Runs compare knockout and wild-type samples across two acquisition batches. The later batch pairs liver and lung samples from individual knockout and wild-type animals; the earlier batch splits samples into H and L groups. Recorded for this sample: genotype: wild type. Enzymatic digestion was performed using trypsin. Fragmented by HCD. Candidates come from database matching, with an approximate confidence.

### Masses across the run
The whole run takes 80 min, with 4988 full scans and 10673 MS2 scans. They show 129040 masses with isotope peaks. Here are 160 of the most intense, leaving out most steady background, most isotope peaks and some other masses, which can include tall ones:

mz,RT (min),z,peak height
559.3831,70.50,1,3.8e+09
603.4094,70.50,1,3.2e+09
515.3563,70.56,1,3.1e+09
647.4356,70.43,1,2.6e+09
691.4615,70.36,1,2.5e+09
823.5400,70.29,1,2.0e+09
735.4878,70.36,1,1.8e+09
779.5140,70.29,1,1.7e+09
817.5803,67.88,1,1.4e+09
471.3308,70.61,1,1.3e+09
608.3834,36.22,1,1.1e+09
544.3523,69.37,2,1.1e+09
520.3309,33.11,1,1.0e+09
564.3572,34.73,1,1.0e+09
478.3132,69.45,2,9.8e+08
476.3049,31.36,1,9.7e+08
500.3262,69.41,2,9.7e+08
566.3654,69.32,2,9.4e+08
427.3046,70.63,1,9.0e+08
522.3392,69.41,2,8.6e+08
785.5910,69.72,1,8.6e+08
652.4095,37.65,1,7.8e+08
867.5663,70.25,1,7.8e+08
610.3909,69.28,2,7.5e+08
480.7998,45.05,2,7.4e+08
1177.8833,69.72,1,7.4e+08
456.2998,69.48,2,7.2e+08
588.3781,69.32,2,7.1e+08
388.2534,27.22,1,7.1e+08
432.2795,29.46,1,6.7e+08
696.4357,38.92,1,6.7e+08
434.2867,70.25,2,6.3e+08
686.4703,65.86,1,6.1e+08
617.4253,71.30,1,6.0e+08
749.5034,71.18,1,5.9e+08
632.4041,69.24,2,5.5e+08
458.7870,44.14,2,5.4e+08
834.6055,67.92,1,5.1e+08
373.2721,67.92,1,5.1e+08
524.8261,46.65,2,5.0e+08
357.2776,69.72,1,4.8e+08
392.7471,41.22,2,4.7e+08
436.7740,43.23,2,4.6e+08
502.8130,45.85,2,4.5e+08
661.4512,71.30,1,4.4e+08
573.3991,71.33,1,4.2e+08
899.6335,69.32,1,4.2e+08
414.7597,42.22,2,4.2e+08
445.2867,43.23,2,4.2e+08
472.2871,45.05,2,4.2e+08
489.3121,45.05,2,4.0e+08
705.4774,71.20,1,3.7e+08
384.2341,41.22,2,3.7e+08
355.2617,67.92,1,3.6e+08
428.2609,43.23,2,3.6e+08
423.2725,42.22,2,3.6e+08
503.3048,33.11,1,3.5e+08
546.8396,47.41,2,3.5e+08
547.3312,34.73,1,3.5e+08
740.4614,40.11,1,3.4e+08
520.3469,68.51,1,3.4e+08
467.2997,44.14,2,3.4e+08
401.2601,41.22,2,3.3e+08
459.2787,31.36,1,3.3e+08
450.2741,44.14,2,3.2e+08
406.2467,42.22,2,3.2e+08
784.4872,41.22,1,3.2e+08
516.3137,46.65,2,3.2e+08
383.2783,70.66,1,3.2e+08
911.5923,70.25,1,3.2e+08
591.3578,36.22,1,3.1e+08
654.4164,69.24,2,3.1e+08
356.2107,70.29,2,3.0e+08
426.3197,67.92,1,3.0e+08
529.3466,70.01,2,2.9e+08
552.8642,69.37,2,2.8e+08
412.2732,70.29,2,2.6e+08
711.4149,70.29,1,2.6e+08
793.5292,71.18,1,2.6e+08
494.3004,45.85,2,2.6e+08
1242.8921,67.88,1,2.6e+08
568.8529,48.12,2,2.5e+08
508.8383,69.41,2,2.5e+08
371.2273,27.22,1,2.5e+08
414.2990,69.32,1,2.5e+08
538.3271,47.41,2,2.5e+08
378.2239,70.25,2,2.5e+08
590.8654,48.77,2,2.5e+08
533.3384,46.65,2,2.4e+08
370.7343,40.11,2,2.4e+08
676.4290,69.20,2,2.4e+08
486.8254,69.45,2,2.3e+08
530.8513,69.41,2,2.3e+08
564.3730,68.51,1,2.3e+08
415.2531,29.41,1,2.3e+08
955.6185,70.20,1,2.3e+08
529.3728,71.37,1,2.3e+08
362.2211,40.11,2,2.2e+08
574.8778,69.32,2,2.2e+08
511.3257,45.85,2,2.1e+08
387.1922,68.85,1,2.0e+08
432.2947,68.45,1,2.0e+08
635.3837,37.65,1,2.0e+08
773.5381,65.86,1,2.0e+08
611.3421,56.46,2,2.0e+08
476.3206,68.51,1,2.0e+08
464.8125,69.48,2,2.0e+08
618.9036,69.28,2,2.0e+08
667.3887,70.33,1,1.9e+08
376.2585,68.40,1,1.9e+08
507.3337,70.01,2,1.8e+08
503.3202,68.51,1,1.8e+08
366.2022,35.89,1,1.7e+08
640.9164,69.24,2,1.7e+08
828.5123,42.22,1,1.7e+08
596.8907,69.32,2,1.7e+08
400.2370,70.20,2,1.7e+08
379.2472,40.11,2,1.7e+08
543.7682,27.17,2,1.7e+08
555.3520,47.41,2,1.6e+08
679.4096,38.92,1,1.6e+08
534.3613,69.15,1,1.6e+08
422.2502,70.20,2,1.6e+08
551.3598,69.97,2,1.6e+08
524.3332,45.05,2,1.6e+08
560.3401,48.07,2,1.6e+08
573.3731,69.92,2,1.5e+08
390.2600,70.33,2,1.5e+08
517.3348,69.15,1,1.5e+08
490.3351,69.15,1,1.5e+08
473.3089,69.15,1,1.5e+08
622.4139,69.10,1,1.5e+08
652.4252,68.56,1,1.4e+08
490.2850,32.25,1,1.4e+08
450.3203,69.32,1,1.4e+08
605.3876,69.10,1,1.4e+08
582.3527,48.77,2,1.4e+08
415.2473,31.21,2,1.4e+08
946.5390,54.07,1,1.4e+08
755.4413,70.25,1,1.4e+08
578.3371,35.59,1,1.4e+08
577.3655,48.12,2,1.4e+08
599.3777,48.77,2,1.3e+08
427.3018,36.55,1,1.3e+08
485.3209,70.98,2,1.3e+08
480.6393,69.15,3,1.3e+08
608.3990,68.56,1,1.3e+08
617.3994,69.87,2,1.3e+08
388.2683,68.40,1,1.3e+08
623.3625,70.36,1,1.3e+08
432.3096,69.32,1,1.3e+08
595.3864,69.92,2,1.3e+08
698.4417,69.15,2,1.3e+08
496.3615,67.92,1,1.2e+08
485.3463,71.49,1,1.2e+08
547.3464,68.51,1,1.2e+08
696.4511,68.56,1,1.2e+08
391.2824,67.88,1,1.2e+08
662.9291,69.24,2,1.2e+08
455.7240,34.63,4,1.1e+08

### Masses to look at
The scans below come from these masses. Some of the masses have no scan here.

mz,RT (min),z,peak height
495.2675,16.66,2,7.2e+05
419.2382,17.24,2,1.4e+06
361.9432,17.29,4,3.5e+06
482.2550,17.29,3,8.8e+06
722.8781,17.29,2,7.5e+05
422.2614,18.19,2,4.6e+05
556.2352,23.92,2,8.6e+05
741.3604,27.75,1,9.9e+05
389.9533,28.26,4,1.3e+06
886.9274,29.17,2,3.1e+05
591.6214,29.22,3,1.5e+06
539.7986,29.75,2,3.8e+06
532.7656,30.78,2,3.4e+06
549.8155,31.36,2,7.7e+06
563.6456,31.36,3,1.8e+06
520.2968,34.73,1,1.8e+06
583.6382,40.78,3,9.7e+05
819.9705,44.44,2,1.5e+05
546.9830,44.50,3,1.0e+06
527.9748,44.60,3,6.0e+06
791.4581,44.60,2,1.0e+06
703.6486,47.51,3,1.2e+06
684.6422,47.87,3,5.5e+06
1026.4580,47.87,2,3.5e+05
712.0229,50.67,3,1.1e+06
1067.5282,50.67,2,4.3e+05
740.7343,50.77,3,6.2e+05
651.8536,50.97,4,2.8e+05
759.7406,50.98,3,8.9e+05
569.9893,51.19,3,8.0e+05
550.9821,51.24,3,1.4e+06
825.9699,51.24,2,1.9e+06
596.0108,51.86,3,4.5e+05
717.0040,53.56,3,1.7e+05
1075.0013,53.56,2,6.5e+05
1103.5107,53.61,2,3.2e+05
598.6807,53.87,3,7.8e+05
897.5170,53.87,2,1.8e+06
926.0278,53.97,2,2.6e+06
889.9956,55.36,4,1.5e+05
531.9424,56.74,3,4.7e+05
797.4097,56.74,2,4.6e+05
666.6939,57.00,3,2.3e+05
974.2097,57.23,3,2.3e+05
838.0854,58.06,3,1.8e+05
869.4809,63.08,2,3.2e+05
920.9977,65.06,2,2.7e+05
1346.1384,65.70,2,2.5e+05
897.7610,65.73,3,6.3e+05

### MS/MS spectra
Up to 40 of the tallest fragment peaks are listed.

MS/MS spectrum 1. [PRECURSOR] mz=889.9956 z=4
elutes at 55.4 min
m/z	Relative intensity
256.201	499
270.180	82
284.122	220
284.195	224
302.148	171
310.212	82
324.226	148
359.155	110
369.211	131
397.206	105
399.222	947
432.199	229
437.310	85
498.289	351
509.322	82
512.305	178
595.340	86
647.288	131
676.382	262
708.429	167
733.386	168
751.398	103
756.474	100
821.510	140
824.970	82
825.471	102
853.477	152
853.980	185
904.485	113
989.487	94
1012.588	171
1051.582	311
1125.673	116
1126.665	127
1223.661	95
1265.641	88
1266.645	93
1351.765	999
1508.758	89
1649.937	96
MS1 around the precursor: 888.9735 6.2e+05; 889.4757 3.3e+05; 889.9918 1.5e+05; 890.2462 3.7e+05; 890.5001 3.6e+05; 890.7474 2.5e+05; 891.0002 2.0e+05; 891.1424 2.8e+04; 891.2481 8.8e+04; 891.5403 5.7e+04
Top hit: (cam)-LLDVPILLTEQYPEGLGPTVPELGAQGIRPVSK (40%); alternatively none of these (60%)
Identified fragments: 256.201 a2; 284.122 int(PEG); 284.195 b2; 310.212 int(VPI); 324.226 int(PIL); 359.155 int(TEQ); 369.211 int(LGPT); 397.206 int(PEGL); 399.222 b3; 437.310 int(PILL); 498.289 b4; 595.340 b5; 676.382 y13(2+); 708.429 b6; 756.474 y7; 821.510 b7; 824.970 y16(2+); 825.471 y16(2+)+i; 853.477 y17(2+); 853.980 y17(2+)+i; 1012.588 y10; 1051.582 y21(2+); 1125.673 y11; 1351.765 y13

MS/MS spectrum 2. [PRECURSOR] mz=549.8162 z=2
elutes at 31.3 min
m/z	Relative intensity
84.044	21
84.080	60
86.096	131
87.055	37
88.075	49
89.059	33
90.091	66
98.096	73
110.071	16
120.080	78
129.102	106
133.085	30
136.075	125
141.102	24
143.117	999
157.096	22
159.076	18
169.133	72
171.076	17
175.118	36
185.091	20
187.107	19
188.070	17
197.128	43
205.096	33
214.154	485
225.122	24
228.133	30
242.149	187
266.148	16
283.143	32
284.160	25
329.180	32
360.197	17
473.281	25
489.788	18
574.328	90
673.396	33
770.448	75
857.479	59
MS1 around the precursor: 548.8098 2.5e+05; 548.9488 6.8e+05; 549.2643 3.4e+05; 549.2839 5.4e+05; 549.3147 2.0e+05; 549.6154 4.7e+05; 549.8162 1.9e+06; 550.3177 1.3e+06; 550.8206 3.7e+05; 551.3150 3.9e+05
Top hit: (cam)-LASPVTLNAR (70%); alternatively none of these (30%)
Identified fragments: 86.096 L/I immonium; 87.055 N immonium; 143.117 a1; 157.096 int(SP-CO); 159.076 int(AS); 169.133 int(PV-CO); 175.118 y1; 185.091 int(SP); 197.128 int(PV); 214.154 a2; 228.133 int(LN); 242.149 b2; 266.148 int(SPV-H2O); 284.160 int(SPV); 329.180 b3; 360.197 y3; 473.281 y4; 574.328 y5; 673.396 y6; 770.448 y7; 857.479 y8

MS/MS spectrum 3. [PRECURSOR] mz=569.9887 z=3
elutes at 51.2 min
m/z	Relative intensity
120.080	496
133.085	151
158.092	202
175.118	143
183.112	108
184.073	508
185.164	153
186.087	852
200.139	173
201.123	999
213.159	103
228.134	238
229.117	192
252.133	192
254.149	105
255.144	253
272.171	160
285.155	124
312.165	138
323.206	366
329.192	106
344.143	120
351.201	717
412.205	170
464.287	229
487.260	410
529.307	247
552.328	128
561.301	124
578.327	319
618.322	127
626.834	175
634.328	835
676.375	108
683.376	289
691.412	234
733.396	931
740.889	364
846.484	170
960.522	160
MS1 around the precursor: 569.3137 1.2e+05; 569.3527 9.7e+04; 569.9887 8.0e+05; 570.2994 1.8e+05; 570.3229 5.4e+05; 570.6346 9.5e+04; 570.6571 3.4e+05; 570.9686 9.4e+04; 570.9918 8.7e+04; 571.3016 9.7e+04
Top hit: (cam)-AGVPPGVINIVFGTGPR (70%); alternatively none of these (30%)
Identified fragments: 120.080 F immonium; 158.092 a2; 175.118 y1; 185.164 int(VI-CO); 186.087 b2; 200.139 int(IN-CO); 213.159 int(VI); 228.134 int(IN); 252.133 int(PPG); 254.149 int(GVP); 255.144 y2-NH3; 272.171 y2; 285.155 b3; 312.165 y3-NH3; 329.192 y3; 351.201 int(GVPP); 464.287 int(PPGVI); 487.260 y5; 578.327 y11-NH3(2+); 634.328 y6; 733.396 y7; 846.484 y8; 960.522 y9

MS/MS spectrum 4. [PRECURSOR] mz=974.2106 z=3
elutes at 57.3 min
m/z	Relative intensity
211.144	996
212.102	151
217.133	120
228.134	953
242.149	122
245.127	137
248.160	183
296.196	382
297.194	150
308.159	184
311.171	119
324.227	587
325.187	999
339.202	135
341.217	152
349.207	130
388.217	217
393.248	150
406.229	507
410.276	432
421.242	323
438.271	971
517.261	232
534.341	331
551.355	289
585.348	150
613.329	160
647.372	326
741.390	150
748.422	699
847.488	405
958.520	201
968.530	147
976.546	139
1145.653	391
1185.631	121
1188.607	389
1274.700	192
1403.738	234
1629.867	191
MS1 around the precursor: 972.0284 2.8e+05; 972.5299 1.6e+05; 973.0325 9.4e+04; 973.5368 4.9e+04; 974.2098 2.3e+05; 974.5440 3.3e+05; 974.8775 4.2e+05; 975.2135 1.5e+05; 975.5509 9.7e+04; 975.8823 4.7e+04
Top hit: INPIIPFTGPIQGGLQEGLQVTLQGTTK (90%)
Identified fragments: 211.144 int(PI); 212.102 int(NP); 217.133 int(PF-CO); 228.134 b2; 242.149 int(IQ); 245.127 int(PF); 248.160 y2; 297.194 a3; 308.159 b3-NH3; 324.227 int(PII); 325.187 b3; 339.202 int(PIQ); 341.217 int(LQV); 349.207 y3; 388.217 y4-H2O; 406.229 y4; 410.276 a4; 421.242 b4-NH3; 438.271 b4; 517.261 y5-NH3; 551.355 b5; 647.372 y6; 748.422 y7; 847.488 y8; 958.520 y9-NH3; 968.530 prec-NH3(3+); 1145.653 y11; 1185.631 y23(2+); 1274.700 y12; 1629.867 y16

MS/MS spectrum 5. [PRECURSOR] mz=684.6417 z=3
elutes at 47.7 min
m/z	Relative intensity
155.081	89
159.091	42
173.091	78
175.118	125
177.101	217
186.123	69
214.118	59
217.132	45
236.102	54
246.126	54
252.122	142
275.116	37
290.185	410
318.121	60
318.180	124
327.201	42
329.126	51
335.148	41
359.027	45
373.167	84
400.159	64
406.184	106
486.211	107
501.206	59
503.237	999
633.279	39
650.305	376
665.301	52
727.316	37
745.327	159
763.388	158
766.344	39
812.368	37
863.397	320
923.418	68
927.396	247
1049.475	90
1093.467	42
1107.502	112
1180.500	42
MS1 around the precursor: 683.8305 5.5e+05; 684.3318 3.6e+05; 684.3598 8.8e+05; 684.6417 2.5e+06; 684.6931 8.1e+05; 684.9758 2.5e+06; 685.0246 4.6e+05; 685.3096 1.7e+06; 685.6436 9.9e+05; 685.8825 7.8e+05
Top hit: EAPFTHFDPSC(cam)LFPAC(cam)R (99%)
Identified fragments: 173.091 a2; 175.118 y1; 252.122 y4(2+); 318.121 y2-NH3; 329.126 int(PAC(cam)); 335.148 y2; 400.159 int(HFD); 406.184 y3; 486.211 y4-NH3; 501.206 int(THFD); 503.237 y4; 633.279 y5-NH3; 650.305 y5; 665.301 b6-H2O; 745.327 int(PFTHFD); 763.388 y6; 812.368 b7-H2O; 923.418 y7; 927.396 b8-H2O; 1107.502 y9

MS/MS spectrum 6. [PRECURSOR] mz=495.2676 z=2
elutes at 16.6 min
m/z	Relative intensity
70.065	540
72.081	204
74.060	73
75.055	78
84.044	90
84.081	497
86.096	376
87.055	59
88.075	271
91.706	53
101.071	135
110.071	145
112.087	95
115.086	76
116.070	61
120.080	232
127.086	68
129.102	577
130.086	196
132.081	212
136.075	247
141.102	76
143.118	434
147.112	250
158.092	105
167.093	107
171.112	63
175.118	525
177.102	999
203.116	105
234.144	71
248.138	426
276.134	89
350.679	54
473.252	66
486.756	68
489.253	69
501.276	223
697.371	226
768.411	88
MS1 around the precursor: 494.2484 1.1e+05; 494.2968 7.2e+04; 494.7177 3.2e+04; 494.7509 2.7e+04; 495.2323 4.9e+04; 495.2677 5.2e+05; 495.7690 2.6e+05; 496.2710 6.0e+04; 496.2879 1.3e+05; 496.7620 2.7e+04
Top hit: (cam)-FAGRPTQR (25%); alternatively none of these (75%)
Identified fragments: 70.065 P immonium; 74.060 T immonium; 84.044 Q-NH3 immonium; 101.071 Q immonium; 112.087 R-NH3 immonium; 120.080 F immonium; 158.092 y1-NH3; 175.118 y1; 177.102 a1; 248.138 a2; 276.134 b2; 486.756 prec-NH3(2+); 489.253 b4; 501.276 y4; 697.371 y6-NH3; 768.411 y7-NH3

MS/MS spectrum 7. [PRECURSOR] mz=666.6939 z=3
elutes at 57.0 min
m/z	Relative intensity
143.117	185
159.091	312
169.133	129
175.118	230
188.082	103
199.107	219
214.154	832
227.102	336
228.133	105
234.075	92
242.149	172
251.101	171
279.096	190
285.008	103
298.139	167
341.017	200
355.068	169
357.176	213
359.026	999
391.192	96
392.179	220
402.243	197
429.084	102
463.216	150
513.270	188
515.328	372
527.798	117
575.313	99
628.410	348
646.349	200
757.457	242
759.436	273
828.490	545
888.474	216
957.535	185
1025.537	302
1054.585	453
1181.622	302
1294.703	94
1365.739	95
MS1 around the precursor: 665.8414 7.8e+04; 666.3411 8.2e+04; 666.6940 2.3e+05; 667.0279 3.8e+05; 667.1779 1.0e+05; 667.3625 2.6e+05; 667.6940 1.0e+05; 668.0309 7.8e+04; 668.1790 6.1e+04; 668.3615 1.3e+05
Top hit: (cam)-ALDYLAIGVHELAAISER (70%); alternatively none of these (30%)
Identified fragments: 175.118 y1; 214.154 a2; 242.149 b2; 357.176 b3; 391.192 y3; 392.179 int(LDY); 463.216 int(DYLA); 513.270 y9(2+); 575.313 y5; 646.349 y6; 759.436 y7; 888.474 y8; 1025.537 y9; 1181.622 y11; 1294.703 y12; 1365.739 y13

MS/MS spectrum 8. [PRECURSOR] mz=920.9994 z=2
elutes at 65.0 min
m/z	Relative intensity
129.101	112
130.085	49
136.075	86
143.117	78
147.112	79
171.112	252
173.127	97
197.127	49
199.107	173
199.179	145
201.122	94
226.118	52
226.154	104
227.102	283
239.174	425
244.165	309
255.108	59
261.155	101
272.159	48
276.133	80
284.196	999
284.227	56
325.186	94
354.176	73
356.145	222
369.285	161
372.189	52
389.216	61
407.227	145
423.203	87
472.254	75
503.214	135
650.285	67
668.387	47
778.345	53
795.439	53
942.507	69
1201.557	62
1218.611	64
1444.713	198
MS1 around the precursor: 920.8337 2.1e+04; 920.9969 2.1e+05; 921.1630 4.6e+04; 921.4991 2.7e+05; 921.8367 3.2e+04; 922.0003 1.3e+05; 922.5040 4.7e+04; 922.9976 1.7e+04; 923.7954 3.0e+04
Top hit: LGLIPEEFFQFLYPK (99%)
Identified fragments: 129.101 y1-H2O; 130.085 y1-NH3; 136.075 Y immonium; 143.117 a2; 147.112 y1; 171.112 b2; 199.107 int(PE-CO); 226.154 y2-H2O; 227.102 int(PE); 244.165 y2; 276.133 int(FQ); 284.196 b3; 356.145 int(PEE); 389.216 y3-H2O; 407.227 y3; 423.203 int(FFQ); 503.214 int(PEEF); 795.439 y6; 942.507 y7; 1218.611 y9; 1444.713 y11

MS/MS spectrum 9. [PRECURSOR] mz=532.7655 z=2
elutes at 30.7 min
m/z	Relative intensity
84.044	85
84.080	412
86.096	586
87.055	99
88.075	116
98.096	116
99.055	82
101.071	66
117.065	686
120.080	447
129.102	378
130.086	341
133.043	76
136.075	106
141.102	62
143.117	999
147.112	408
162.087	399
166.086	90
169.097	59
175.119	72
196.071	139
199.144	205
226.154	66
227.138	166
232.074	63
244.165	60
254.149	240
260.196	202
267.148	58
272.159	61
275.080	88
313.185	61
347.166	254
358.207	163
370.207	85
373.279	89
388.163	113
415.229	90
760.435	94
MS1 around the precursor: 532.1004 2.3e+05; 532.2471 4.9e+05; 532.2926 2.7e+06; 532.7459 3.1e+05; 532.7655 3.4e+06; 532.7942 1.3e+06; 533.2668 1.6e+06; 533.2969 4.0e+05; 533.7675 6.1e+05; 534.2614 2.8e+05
Top hit: (cam)-SC(cam)NC(cam)LLLK (90%)
Identified fragments: 84.080 K-NH3 immonium; 86.096 L/I immonium; 87.055 N immonium; 117.065 a1; 129.102 y1-H2O; 130.086 y1-NH3; 133.043 C(cam) immonium; 147.112 y1; 260.196 y2; 373.279 y3; 388.163 int(NC(cam)L); 760.435 y6

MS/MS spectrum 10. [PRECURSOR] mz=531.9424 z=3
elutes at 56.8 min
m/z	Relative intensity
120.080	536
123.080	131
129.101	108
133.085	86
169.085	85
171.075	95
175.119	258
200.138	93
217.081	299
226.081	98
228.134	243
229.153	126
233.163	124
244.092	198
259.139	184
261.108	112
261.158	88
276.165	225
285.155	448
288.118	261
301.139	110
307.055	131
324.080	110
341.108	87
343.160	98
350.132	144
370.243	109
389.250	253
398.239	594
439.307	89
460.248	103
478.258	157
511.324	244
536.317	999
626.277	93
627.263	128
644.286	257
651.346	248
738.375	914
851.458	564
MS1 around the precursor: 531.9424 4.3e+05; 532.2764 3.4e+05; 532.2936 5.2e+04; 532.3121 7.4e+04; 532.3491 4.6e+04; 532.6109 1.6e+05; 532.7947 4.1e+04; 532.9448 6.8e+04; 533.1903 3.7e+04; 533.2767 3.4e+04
Top hit: TDALNEVISDFITR (99%)
Identified fragments: 120.080 F immonium; 175.119 y1; 200.138 int(LN-CO); 217.081 b2; 226.081 int(NE-H2O); 228.134 int(LN); 233.163 int(FI-CO); 244.092 int(NE); 259.139 y2-NH3; 261.158 int(FI); 276.165 y2; 288.118 b3; 343.160 int(NEV); 350.132 int(SDF); 389.250 y3; 536.317 y4; 626.277 b6-H2O; 627.263 b6-NH3; 644.286 b6; 651.346 y5; 738.375 y6; 851.458 y7

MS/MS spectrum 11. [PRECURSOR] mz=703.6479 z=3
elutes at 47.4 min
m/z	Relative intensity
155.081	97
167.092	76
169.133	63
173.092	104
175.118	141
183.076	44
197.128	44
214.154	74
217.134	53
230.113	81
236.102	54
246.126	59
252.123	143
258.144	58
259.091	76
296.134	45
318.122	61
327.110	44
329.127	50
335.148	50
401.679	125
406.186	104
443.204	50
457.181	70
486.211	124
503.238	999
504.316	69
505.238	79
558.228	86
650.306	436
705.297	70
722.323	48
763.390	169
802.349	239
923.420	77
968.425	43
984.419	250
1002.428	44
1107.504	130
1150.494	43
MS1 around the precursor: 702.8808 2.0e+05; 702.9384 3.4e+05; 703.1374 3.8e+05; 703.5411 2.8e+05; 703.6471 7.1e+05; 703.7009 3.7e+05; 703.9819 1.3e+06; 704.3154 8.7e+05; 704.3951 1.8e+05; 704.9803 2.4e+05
Top hit: EAPFTH(cam)FDPSC(cam)LFPAC(cam)R (35%); alternatively (cam)-EAPFTHFDPSC(cam)LFPAC(cam)R (25%); alternatively none of these (40%)
The peaks do not settle the modification site.
Identified fragments, taking the likeliest candidate: 173.092 a2; 175.118 y1; 183.076 b2-H2O; 252.123 y4(2+); 296.134 int(TH(cam)); 318.122 y2-NH3; 329.127 int(PAC(cam)); 335.148 y2; 406.186 y3; 443.204 int(FTH(cam)); 457.181 int(H(cam)FD); 486.211 y4-NH3; 503.238 y4; 558.228 int(TH(cam)FD); 650.306 y5; 722.323 b6-H2O; 763.390 y6; 802.349 int(PFTH(cam)FD); 923.420 y7; 984.419 b8-H2O; 1002.428 b8; 1107.504 y9

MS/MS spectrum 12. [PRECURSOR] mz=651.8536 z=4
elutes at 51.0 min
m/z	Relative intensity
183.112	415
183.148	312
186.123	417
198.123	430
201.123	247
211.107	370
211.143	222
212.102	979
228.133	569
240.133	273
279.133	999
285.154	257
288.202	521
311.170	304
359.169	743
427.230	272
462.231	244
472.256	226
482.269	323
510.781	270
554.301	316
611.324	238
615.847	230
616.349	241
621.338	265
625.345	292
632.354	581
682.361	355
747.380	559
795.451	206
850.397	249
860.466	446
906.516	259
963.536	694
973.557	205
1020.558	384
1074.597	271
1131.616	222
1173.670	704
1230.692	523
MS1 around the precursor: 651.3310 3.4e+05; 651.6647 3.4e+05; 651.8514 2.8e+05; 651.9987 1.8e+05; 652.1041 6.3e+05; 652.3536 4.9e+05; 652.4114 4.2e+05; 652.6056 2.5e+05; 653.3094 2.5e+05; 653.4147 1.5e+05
Top hit: no peptide assigned

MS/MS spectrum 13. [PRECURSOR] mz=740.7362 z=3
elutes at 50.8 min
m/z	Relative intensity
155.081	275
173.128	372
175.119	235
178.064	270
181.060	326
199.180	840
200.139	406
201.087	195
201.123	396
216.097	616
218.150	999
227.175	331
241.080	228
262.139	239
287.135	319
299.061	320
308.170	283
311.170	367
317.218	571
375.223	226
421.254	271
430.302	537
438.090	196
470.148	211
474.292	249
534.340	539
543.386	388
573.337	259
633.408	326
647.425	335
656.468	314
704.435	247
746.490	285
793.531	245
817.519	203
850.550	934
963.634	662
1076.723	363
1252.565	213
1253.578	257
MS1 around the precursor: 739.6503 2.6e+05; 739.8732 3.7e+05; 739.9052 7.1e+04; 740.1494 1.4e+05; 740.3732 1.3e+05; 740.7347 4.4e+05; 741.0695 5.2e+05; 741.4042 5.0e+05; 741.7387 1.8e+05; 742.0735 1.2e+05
Top hit: ISQAEEDDQQLLGHLLLVAK (99%)
Identified fragments: 173.128 a2; 199.180 int(LL-CO); 200.139 y2-H2O; 201.087 int(AE); 201.123 b2; 216.097 int(SQ); 218.150 y2; 227.175 int(LL); 287.135 int(SQA); 308.170 int(LGH); 311.170 b3-H2O; 317.218 y3; 421.254 int(LLGH); 430.302 y4; 543.386 y5; 656.468 y6; 793.531 y7; 850.550 y8; 963.634 y9; 1076.723 y10

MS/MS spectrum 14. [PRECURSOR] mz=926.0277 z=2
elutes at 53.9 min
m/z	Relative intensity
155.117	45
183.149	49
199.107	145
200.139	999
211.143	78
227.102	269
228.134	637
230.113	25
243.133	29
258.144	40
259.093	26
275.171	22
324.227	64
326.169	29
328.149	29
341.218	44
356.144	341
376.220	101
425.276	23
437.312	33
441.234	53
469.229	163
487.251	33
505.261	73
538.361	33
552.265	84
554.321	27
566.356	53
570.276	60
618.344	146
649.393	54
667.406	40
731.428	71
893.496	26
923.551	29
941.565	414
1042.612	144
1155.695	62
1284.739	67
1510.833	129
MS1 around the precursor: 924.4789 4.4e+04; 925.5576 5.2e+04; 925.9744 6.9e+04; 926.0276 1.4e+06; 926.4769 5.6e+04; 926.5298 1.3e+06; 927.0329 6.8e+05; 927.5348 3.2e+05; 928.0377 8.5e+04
Top hit: (cam)-GLLPEELTPLILETQK (70%); alternatively none of these (30%)
Identified fragments: 183.149 int(LP-CO); 199.107 int(TP); 200.139 a2; 211.143 int(LP); 227.102 int(PE); 228.134 b2; 230.113 int(TQ); 243.133 int(EL); 258.144 y2-NH3; 259.093 int(EE); 275.171 y2; 324.227 int(LLP); 341.218 b3; 356.144 int(PEE); 376.220 y3; 425.276 int(LTPL); 437.312 int(PLIL); 441.234 int(ELTP); 469.229 int(LPEE); 487.251 y4-H2O; 505.261 y4; 566.356 int(PLILE); 570.276 int(PEELT); 618.344 y5; 667.406 int(PLILET); 731.428 y6; 923.551 y8-H2O; 941.565 y8; 1042.612 y9; 1155.695 y10; 1284.739 y11; 1510.833 y13

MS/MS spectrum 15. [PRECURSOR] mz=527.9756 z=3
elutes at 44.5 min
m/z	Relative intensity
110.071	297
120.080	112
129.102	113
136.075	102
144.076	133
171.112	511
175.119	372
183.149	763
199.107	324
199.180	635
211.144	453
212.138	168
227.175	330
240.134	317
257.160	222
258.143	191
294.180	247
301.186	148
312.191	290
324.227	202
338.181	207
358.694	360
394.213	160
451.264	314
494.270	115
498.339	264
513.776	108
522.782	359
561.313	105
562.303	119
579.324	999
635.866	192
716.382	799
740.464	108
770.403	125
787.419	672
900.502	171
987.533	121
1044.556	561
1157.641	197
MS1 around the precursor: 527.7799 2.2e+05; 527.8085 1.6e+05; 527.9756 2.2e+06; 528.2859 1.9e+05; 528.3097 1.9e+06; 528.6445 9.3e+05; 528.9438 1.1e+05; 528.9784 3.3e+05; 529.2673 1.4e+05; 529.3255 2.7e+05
Top hit: TPILLGSLAHQIYR (99%)
Identified fragments: 110.071 H immonium; 136.075 Y immonium; 171.112 a2; 175.119 y1; 183.149 int(PI-CO); 199.107 b2; 199.180 int(IL-CO); 211.144 int(PI); 227.175 int(IL); 240.134 int(LGS-H2O); 258.143 int(LGS); 294.180 b3-H2O; 312.191 b3; 324.227 int(PIL); 338.181 y2; 358.694 y5(2+); 394.213 y6(2+); 451.264 y3; 494.270 y8(2+); 513.776 y9-H2O(2+); 522.782 y9(2+); 561.313 y4-H2O; 579.324 y4; 635.866 y11(2+); 716.382 y5; 787.419 y6; 900.502 y7; 987.533 y8; 1044.556 y9; 1157.641 y10

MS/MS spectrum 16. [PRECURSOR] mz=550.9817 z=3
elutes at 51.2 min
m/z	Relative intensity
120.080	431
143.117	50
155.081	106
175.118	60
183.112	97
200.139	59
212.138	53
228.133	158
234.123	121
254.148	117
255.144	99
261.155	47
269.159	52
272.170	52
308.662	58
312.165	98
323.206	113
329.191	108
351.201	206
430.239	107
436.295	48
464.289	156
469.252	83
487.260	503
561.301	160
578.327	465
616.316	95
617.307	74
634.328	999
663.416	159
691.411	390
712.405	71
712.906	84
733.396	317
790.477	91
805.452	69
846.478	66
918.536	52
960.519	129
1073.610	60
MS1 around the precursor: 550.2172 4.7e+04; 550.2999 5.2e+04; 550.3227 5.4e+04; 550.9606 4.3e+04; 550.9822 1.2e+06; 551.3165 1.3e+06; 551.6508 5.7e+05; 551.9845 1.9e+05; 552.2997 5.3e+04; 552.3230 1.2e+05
Top hit: AGVPPGVINIVFGTGPR (99%)
Identified fragments: 120.080 F immonium; 155.081 int(PG); 175.118 y1; 200.139 a3; 228.133 b3; 254.148 int(GVP); 255.144 y2-NH3; 272.170 y2; 308.662 y6-H2O(2+); 312.165 y3-NH3; 329.191 y3; 351.201 int(GVPP); 430.239 y4; 469.252 y5-H2O; 487.260 y5; 578.327 b7; 616.316 y6-H2O; 617.307 y6-NH3; 634.328 y6; 663.416 a8; 691.411 b8; 712.405 y14(2+); 712.906 y14(2+)+i; 733.396 y7; 805.452 b9; 846.478 y8; 918.536 b10; 960.519 y9; 1073.610 y10

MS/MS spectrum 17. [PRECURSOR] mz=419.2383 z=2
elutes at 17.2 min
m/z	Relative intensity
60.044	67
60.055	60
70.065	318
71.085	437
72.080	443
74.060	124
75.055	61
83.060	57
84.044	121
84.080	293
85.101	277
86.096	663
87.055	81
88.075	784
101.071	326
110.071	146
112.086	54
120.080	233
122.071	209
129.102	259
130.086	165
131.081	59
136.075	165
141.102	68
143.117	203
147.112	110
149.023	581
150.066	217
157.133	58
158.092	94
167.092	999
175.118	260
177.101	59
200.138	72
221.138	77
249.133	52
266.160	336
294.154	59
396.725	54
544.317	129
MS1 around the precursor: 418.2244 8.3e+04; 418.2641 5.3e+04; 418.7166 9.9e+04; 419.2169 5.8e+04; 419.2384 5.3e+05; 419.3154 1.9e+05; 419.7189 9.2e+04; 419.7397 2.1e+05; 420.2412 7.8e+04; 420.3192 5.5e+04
Top hit: not identified

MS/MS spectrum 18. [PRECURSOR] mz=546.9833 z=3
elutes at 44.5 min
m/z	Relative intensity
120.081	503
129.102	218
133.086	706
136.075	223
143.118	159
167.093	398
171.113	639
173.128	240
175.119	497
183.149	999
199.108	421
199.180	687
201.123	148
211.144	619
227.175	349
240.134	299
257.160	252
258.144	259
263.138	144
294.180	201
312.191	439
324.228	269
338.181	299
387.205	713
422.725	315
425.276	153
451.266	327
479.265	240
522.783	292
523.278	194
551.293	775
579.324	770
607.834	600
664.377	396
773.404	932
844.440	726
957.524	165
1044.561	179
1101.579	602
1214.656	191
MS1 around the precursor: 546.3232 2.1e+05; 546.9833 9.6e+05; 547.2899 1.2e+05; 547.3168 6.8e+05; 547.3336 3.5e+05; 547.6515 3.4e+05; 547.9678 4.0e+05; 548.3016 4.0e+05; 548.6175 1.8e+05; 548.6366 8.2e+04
Relative to scan 15, the neutral mass is about 57.02 Da heavier. Recurring here: that scan's b2, b3, y1, y2, y3 and y4. Shifted by that mass, divided by the ion's charge: scan 15's y5 to 773.404, y5(2+) to 387.205, y6 to 844.440, y6(2+) to 422.725, y7 to 957.524.
Top hit: TPILLGSLAH(cam)QIYR (90%)
Identified fragments: 136.075 Y immonium; 171.113 a2; 173.128 int(SL-CO); 175.119 y1; 183.149 int(PI-CO); 199.108 b2; 199.180 int(IL-CO); 201.123 int(SL); 211.144 int(PI); 227.175 int(IL); 240.134 int(LGS-H2O); 258.144 int(LGS); 294.180 b3-H2O; 312.191 b3; 324.228 int(PIL); 338.181 y2; 387.205 y5(2+); 422.725 y6(2+); 425.276 b4; 451.266 y3; 479.265 y7(2+); 522.783 y8(2+); 551.293 y9(2+); 579.324 y4; 607.834 y10(2+); 664.377 y11(2+); 773.404 y5; 844.440 y6; 957.524 y7; 1044.561 y8; 1101.579 y9; 1214.656 y10

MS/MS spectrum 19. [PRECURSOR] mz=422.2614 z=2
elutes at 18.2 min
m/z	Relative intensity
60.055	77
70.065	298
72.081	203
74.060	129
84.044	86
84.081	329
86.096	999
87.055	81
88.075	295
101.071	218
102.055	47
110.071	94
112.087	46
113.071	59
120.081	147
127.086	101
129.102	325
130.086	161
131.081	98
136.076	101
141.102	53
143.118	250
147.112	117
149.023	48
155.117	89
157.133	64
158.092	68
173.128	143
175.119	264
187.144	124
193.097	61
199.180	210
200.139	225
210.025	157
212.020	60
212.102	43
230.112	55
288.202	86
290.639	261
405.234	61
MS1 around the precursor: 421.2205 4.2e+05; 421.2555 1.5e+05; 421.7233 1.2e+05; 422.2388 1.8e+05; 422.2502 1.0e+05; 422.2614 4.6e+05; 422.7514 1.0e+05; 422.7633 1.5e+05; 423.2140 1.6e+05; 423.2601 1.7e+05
Top hit: unidentified

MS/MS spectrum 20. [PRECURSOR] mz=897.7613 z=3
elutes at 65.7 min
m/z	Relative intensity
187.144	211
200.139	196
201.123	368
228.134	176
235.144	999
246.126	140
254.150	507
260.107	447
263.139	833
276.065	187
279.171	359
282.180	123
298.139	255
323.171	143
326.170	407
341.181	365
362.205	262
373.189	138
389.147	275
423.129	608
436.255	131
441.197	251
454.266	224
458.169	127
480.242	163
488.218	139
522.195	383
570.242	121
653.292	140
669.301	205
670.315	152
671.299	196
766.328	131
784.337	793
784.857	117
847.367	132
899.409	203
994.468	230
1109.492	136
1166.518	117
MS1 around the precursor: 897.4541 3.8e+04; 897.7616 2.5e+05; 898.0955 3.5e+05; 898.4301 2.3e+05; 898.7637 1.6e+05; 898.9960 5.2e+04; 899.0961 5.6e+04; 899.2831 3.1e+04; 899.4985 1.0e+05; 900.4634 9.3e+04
Top hit: YVVC(cam)FDPLDGSSNIDC(cam)LVSIGTIF (90%)
Identified fragments: 235.144 a2; 263.139 b2; 279.171 y2; 326.170 int(DPL); 362.205 b3; 373.189 int(C(cam)LV); 389.147 int(IDC(cam)); 423.129 int(C(cam)FD); 441.197 int(DPLD); 488.218 int(DC(cam)LV); 669.301 b5; 766.328 b6-H2O; 784.337 b6; 994.468 b8; 1109.492 b9; 1166.518 b10

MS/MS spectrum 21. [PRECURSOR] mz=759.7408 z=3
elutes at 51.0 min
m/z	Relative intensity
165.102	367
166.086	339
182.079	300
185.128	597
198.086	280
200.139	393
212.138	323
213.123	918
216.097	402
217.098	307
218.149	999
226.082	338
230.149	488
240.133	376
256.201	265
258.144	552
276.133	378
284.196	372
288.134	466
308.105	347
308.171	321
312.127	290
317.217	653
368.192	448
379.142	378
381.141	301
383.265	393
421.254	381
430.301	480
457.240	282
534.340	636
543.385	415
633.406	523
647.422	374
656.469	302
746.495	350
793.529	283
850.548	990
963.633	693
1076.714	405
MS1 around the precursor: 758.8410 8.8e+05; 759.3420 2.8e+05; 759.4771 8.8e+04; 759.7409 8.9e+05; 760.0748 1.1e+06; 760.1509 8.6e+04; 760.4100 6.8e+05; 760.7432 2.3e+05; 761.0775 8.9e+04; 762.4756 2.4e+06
Compared with scan 13, the neutral mass is about 57.01 Da heavier. Recurring here: scan 13's y3, y4, y5, y6, y7, y8, y9 and y10. Moved by the same mass: that scan's b2 to 258.144.
Top hit: (cam)-ISQAEEDDQQLLGHLLLVAK (75%); alternatively none of these (25%)
Identified fragments: 198.086 int(SQ-H2O); 200.139 y2-H2O; 216.097 int(SQ); 218.149 y2; 230.149 a2; 240.133 b2-H2O; 258.144 b2; 284.196 int(LLG); 308.171 int(LGH); 317.217 y3; 368.192 b3-H2O; 421.254 int(LLGH); 430.301 y4; 457.240 b4; 543.385 y5; 656.469 y6; 793.529 y7; 850.548 y8; 963.633 y9; 1076.714 y10

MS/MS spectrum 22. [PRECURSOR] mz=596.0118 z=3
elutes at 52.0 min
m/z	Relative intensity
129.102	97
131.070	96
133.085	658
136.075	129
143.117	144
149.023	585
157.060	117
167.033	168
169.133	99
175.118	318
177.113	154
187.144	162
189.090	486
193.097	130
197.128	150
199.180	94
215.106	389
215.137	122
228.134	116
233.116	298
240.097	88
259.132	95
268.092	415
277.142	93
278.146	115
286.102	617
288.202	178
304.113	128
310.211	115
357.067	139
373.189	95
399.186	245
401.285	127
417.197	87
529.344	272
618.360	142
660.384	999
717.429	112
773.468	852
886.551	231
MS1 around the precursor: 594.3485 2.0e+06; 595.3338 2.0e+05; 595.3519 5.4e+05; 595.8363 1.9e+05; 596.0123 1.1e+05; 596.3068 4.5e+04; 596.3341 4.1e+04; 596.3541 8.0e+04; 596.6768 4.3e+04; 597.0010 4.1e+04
Top hit: (cam)-KLDILSNDLVINMLK (25%); alternatively KLDILSND(cam)LVINMLK (5%); alternatively none of these (70%)
The peaks do not settle the modification site.
Identified fragments, taking the likeliest candidate: 129.102 y1-H2O; 618.360 y5; 717.429 y6

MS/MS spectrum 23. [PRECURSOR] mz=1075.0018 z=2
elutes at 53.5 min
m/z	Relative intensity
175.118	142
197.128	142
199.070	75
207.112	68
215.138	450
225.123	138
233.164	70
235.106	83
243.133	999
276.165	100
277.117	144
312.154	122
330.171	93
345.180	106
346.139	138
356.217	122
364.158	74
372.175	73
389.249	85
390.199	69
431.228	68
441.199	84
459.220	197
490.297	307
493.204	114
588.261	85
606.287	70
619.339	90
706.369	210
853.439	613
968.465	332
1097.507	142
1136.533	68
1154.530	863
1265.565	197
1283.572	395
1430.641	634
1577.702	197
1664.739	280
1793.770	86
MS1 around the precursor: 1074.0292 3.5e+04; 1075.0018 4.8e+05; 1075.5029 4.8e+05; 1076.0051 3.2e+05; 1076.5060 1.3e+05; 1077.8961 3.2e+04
Top hit: IEIESFFEGEDFSETLTR (99%)
Identified fragments: 175.118 y1; 207.112 int(SF-CO); 215.138 a2; 225.123 b2-H2O; 235.106 int(SF); 243.133 b2; 276.165 y2; 277.117 int(FE); 356.217 b3; 372.175 int(EIE); 389.249 y3; 490.297 y4; 619.339 y5; 706.369 y6; 853.439 y7; 968.465 y8; 1097.507 y9; 1154.530 y10; 1265.565 y11-H2O; 1283.572 y11; 1430.641 y12; 1577.702 y13; 1664.739 y14; 1793.770 y15

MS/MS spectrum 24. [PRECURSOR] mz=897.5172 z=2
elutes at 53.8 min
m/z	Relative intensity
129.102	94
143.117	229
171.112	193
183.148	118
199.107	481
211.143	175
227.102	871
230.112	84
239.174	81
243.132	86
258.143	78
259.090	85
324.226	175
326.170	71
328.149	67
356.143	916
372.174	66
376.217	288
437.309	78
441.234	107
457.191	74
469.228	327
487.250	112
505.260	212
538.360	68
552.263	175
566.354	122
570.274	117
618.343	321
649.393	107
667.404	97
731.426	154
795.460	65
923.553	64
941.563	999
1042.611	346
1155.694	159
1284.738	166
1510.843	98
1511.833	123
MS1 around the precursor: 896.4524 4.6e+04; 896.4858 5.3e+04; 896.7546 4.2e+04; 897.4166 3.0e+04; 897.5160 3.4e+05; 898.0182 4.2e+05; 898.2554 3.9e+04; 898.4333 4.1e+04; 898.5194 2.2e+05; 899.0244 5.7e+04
Top hit: GLLPEELTPLILETQK (99%)
Identified fragments: 129.102 y1-H2O; 143.117 a2; 171.112 b2; 183.148 int(LP-CO); 199.107 int(TP); 211.143 int(LP); 227.102 int(PE); 230.112 int(TQ); 243.132 int(EL); 258.143 y2-NH3; 259.090 int(EE); 324.226 int(LLP); 356.143 int(PEE); 372.174 int(EEL); 376.217 y3; 437.309 int(PLIL); 441.234 int(ELTP); 469.228 int(LPEE); 487.250 y4-H2O; 505.260 y4; 566.354 int(PLILE); 570.274 int(PEELT); 618.343 y5; 667.404 int(PLILET); 731.426 y6; 923.553 y8-H2O; 941.563 y8; 1042.611 y9; 1155.694 y10; 1284.738 y11; 1510.843 y13; 1511.833 y13+i

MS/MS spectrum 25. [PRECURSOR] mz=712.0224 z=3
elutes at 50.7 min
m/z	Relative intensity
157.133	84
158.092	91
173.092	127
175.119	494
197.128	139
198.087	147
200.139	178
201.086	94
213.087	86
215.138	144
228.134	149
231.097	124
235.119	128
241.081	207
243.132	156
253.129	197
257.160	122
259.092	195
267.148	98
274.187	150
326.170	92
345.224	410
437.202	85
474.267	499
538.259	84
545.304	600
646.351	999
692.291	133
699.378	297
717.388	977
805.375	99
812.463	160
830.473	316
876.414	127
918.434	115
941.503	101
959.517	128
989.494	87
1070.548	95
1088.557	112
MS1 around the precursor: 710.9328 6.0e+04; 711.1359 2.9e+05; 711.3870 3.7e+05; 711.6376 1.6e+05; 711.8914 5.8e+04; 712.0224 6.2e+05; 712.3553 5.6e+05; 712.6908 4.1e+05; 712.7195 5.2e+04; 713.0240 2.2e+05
Top hit: GSASSALELTEEELATAEAVR (99%)
Identified fragments: 158.092 y1-NH3; 173.092 int(AT); 175.119 y1; 197.128 int(LT-H2O); 198.087 b3-H2O; 201.086 int(AE); 213.087 int(TE-H2O); 215.138 int(LT); 231.097 int(TE); 241.081 int(EE-H2O); 243.132 int(LE); 257.160 y2-NH3; 259.092 int(EE); 274.187 y2; 345.224 y3; 474.267 y4; 545.304 y5; 646.351 y6; 699.378 y7-H2O; 717.388 y7; 812.463 y8-H2O; 830.473 y8; 941.503 y9-H2O; 959.517 y9; 1070.548 y10-H2O; 1088.557 y10

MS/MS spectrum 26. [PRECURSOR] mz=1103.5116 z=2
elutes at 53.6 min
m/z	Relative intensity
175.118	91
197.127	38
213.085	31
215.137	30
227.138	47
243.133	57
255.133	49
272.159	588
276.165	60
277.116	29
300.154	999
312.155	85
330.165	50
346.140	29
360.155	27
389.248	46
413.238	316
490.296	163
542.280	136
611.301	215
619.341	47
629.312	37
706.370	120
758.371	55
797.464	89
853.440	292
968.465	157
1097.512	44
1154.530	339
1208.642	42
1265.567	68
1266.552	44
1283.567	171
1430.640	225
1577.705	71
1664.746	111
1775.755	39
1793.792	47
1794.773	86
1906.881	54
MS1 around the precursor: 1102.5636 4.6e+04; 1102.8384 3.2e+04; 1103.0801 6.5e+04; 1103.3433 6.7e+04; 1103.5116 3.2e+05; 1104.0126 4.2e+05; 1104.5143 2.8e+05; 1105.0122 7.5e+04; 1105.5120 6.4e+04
Relative to scan 23, the neutral mass is about 57.02 Da heavier. The peaks in common include that scan's y8, y9, y10, y11, y12, y13, y14 and y15. Moved by the same mass: that scan's b2 to 300.154, b3 to 413.238.
Top hit: (cam)-IEIESFFEGEDFSETLTR (70%); alternatively none of these (30%)
Identified fragments: 175.118 y1; 197.127 int(TL-H2O); 215.137 int(TL); 243.133 int(EI); 272.159 a2; 276.165 y2; 277.116 int(FE); 300.154 b2; 312.155 int(IES-H2O); 330.165 int(IES); 389.248 y3; 413.238 b3; 490.296 y4; 542.280 b4; 611.301 b5-H2O; 619.341 y5; 629.312 b5; 706.370 y6; 758.371 b6-H2O; 853.440 y7; 968.465 y8; 1097.512 y9; 1154.530 y10; 1265.567 y11-H2O; 1266.552 y11-NH3; 1283.567 y11; 1430.640 y12; 1577.705 y13; 1664.746 y14; 1775.755 y15-H2O; 1793.792 y15; 1906.881 y16

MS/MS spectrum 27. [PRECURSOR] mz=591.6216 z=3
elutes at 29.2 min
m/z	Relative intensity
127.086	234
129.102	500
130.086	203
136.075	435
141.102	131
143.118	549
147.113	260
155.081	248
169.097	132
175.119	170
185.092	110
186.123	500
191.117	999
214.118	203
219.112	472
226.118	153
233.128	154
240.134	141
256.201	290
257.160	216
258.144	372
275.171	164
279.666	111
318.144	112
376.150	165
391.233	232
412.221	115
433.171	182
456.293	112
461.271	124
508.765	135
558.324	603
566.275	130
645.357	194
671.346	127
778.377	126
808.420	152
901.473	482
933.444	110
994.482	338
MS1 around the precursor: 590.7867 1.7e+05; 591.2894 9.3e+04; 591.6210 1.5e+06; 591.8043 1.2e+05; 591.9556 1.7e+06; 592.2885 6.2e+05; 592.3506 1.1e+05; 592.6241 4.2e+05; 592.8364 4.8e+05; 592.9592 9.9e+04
Top hit: FAGPYDKGEYSPSVQK (99%)
Identified fragments: 127.086 int(GP-CO); 129.102 y1-H2O; 130.086 y1-NH3; 136.075 Y immonium; 147.113 y1; 155.081 int(GP); 185.092 int(SP); 186.123 int(KG); 191.117 a2; 219.112 b2; 226.118 int(AGP); 257.160 y2-H2O; 258.144 y2-NH3; 275.171 y2; 279.666 y5(2+); 318.144 int(GPY); 376.150 int(PYD); 412.221 int(PSVQ); 433.171 int(GPYD); 461.271 y4; 558.324 y5; 645.357 y6; 808.420 y7; 994.482 y9

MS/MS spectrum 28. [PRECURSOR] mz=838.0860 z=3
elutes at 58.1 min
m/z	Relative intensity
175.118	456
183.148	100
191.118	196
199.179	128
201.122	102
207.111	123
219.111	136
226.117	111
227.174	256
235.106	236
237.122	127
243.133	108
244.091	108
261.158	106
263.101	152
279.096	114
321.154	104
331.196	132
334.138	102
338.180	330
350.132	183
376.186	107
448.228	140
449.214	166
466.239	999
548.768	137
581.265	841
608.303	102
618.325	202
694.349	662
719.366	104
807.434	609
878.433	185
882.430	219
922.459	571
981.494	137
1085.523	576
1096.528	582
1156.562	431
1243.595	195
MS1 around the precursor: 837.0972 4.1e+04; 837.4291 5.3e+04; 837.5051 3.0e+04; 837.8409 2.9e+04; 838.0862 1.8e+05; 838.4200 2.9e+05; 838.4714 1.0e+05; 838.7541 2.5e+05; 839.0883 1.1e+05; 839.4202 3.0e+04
Top hit: FAGDKVTYVDFLAYDILDQYR (99%)
Identified fragments: 175.118 y1; 191.118 a2; 199.179 int(IL-CO); 201.122 int(VT); 207.111 int(AY-CO); 219.111 b2; 227.174 int(IL); 235.106 int(AY); 244.091 int(DQ); 261.158 int(FL); 263.101 int(DF); 279.096 int(YD); 321.154 y2-NH3; 338.180 y2; 350.132 int(AYD); 376.186 int(DFL); 448.228 y3-H2O; 449.214 y3-NH3; 466.239 y3; 548.768 b10(2+); 581.265 y4; 618.325 b6; 694.349 y5; 719.366 b7; 807.434 y6; 882.430 b8; 922.459 y7; 981.494 b9; 1085.523 y8; 1096.528 b10; 1156.562 y9; 1243.595 b11

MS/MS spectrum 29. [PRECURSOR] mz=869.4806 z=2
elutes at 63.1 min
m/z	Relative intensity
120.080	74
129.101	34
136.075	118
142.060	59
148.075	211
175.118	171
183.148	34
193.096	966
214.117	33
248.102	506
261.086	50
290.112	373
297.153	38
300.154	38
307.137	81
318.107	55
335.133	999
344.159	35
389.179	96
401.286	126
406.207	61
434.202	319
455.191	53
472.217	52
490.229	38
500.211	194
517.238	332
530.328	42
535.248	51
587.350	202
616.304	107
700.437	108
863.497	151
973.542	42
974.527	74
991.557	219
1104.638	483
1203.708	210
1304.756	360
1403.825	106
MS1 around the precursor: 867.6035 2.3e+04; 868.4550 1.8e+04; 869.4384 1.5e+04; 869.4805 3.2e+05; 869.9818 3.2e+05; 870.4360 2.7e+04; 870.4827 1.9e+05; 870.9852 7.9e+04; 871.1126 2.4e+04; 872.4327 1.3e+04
Top hit: (cam)-YNVTVIQYIGELLR (65%); alternatively none of these (35%)
Identified fragments: 136.075 Y immonium; 175.118 y1; 193.096 a1; 214.117 int(NV); 300.154 int(IGE); 307.137 a2; 318.107 b2-NH3; 335.133 b2; 401.286 y3; 406.207 a3; 434.202 b3; 517.238 b4-H2O; 530.328 y4; 535.248 b4; 587.350 y5; 616.304 b5-H2O; 700.437 y6; 863.497 y7; 973.542 y8-H2O; 974.527 y8-NH3; 991.557 y8; 1104.638 y9; 1203.708 y10; 1304.756 y11; 1403.825 y12

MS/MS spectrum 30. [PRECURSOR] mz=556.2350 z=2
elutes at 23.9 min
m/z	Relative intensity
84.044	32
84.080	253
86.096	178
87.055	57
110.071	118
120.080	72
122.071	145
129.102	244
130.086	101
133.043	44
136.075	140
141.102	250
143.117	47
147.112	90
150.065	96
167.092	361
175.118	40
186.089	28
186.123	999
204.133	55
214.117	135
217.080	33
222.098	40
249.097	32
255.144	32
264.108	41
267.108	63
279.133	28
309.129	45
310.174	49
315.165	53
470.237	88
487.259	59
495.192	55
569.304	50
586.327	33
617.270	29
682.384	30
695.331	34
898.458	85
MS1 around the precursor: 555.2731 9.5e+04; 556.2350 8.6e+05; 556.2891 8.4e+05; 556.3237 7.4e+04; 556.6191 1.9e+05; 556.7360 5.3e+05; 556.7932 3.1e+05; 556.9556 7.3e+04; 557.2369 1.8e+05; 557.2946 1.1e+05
Top hit: (cam)-HNADFC(cam)YK (55%); alternatively none of these (45%)
Identified fragments: 84.080 K-NH3 immonium; 87.055 N immonium; 110.071 H immonium; 120.080 F immonium; 129.102 y1-H2O; 130.086 y1-NH3; 133.043 C(cam) immonium; 136.075 Y immonium; 147.112 y1; 167.092 a1; 309.129 b2; 310.174 y2; 495.192 b4; 617.270 y4

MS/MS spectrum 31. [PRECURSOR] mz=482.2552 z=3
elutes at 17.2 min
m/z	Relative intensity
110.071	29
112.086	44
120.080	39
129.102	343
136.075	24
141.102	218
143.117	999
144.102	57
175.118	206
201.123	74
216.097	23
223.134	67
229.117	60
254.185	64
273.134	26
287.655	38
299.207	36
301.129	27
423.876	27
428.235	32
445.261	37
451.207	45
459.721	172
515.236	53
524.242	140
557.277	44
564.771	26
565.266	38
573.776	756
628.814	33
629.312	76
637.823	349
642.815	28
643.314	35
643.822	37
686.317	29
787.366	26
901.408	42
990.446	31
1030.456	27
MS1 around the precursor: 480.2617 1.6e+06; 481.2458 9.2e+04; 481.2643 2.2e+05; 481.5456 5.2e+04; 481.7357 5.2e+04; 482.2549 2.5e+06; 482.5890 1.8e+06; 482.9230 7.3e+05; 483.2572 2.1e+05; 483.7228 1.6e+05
Top hit: (cam)-IKVENTEENRR (90%)
Identified fragments: 112.086 R-NH3 immonium; 141.102 b2-H2O(2+); 143.117 a1; 175.118 y1; 201.123 int(VE-CO); 216.097 int(NT); 223.134 y3(2+); 229.117 int(VE); 287.655 y4(2+); 299.207 b2; 428.235 y3-NH3; 445.261 y3; 451.207 y7-NH3(2+); 459.721 y7(2+); 515.236 y8-H2O(2+); 524.242 y8(2+); 557.277 y4-NH3; 564.771 y9-H2O(2+); 565.266 y9-NH3(2+); 573.776 y9(2+); 628.814 y10-H2O(2+); 629.312 y10-NH3(2+); 637.823 y10(2+); 686.317 y5-NH3; 787.366 y6-NH3; 901.408 y7-NH3; 1030.456 y8-NH3

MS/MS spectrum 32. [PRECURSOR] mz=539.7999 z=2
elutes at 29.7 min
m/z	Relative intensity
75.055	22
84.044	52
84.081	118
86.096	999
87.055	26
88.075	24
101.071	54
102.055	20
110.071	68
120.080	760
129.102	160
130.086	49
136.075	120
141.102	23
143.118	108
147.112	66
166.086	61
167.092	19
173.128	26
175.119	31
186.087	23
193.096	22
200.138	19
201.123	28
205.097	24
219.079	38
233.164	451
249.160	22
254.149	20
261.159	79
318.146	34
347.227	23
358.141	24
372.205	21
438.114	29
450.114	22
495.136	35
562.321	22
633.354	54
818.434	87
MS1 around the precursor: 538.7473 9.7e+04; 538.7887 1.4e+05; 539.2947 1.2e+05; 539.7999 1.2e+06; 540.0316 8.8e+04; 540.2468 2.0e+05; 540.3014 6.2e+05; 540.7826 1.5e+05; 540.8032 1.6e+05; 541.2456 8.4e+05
Top hit: IFGQANTSLK (99%)
Identified fragments: 84.044 Q-NH3 immonium; 84.081 K-NH3 immonium; 86.096 L/I immonium; 87.055 N immonium; 101.071 Q immonium; 120.080 F immonium; 129.102 y1-H2O; 130.086 y1-NH3; 147.112 y1; 173.128 int(SL-CO); 186.087 int(GQ); 201.123 int(SL); 205.097 int(FG); 233.164 a2; 261.159 b2; 347.227 y3; 372.205 y7-H2O(2+); 562.321 y5; 633.354 y6; 818.434 y8

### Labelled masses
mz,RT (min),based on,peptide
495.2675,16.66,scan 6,(cam)-FAGRPTQR (only a guess)
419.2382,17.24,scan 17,not assigned
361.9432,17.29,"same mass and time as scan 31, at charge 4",(cam)-IKVENTEENRR
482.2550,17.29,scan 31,(cam)-IKVENTEENRR
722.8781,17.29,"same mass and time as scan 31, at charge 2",(cam)-IKVENTEENRR
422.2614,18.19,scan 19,not assigned
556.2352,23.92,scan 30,(cam)-HNADFC(cam)YK (uncertain)
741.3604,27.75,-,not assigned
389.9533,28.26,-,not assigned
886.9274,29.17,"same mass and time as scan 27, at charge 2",FAGPYDKGEYSPSVQK
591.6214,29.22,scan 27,FAGPYDKGEYSPSVQK
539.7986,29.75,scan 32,IFGQANTSLK
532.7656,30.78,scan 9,(cam)-SC(cam)NC(cam)LLLK
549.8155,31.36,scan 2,(cam)-LASPVTLNAR (uncertain)
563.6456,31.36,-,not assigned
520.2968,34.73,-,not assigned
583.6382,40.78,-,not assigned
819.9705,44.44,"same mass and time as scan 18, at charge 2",TPILLGSLAH(cam)QIYR
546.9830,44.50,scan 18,TPILLGSLAH(cam)QIYR
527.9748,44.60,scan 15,TPILLGSLAHQIYR
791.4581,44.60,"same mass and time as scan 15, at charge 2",TPILLGSLAHQIYR
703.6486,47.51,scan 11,EAPFTH(cam)FDPSC(cam)LFPAC(cam)R (only a guess)
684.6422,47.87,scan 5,EAPFTHFDPSC(cam)LFPAC(cam)R
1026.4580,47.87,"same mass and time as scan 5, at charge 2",EAPFTHFDPSC(cam)LFPAC(cam)R
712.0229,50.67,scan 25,GSASSALELTEEELATAEAVR
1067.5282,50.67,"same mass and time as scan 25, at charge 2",GSASSALELTEEELATAEAVR
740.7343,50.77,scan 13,ISQAEEDDQQLLGHLLLVAK
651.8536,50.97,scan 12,not assigned
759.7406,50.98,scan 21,(cam)-ISQAEEDDQQLLGHLLLVAK (uncertain)
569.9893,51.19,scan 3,(cam)-AGVPPGVINIVFGTGPR (uncertain)
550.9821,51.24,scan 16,AGVPPGVINIVFGTGPR
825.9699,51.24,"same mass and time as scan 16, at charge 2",AGVPPGVINIVFGTGPR
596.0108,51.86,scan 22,(cam)-KLDILSNDLVINMLK (only a guess)
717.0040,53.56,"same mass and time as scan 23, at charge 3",IEIESFFEGEDFSETLTR
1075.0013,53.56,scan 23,IEIESFFEGEDFSETLTR
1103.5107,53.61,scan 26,(cam)-IEIESFFEGEDFSETLTR (uncertain)
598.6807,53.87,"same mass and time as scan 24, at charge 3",GLLPEELTPLILETQK
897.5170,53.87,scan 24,GLLPEELTPLILETQK
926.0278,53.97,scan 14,(cam)-GLLPEELTPLILETQK (uncertain)
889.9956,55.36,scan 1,(cam)-LLDVPILLTEQYPEGLGPTVPELGAQGIRPVSK (only a guess)
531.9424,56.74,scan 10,TDALNEVISDFITR
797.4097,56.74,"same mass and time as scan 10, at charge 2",TDALNEVISDFITR
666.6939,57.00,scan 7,(cam)-ALDYLAIGVHELAAISER (uncertain)
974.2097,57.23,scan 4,INPIIPFTGPIQGGLQEGLQVTLQGTTK
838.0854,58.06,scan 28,FAGDKVTYVDFLAYDILDQYR
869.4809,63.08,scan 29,(cam)-YNVTVIQYIGELLR (uncertain)
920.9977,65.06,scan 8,LGLIPEEFFQFLYPK
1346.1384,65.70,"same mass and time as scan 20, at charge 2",YVVC(cam)FDPLDGSSNIDC(cam)LVSIGTIF
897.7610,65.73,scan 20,YVVC(cam)FDPLDGSSNIDC(cam)LVSIGTIF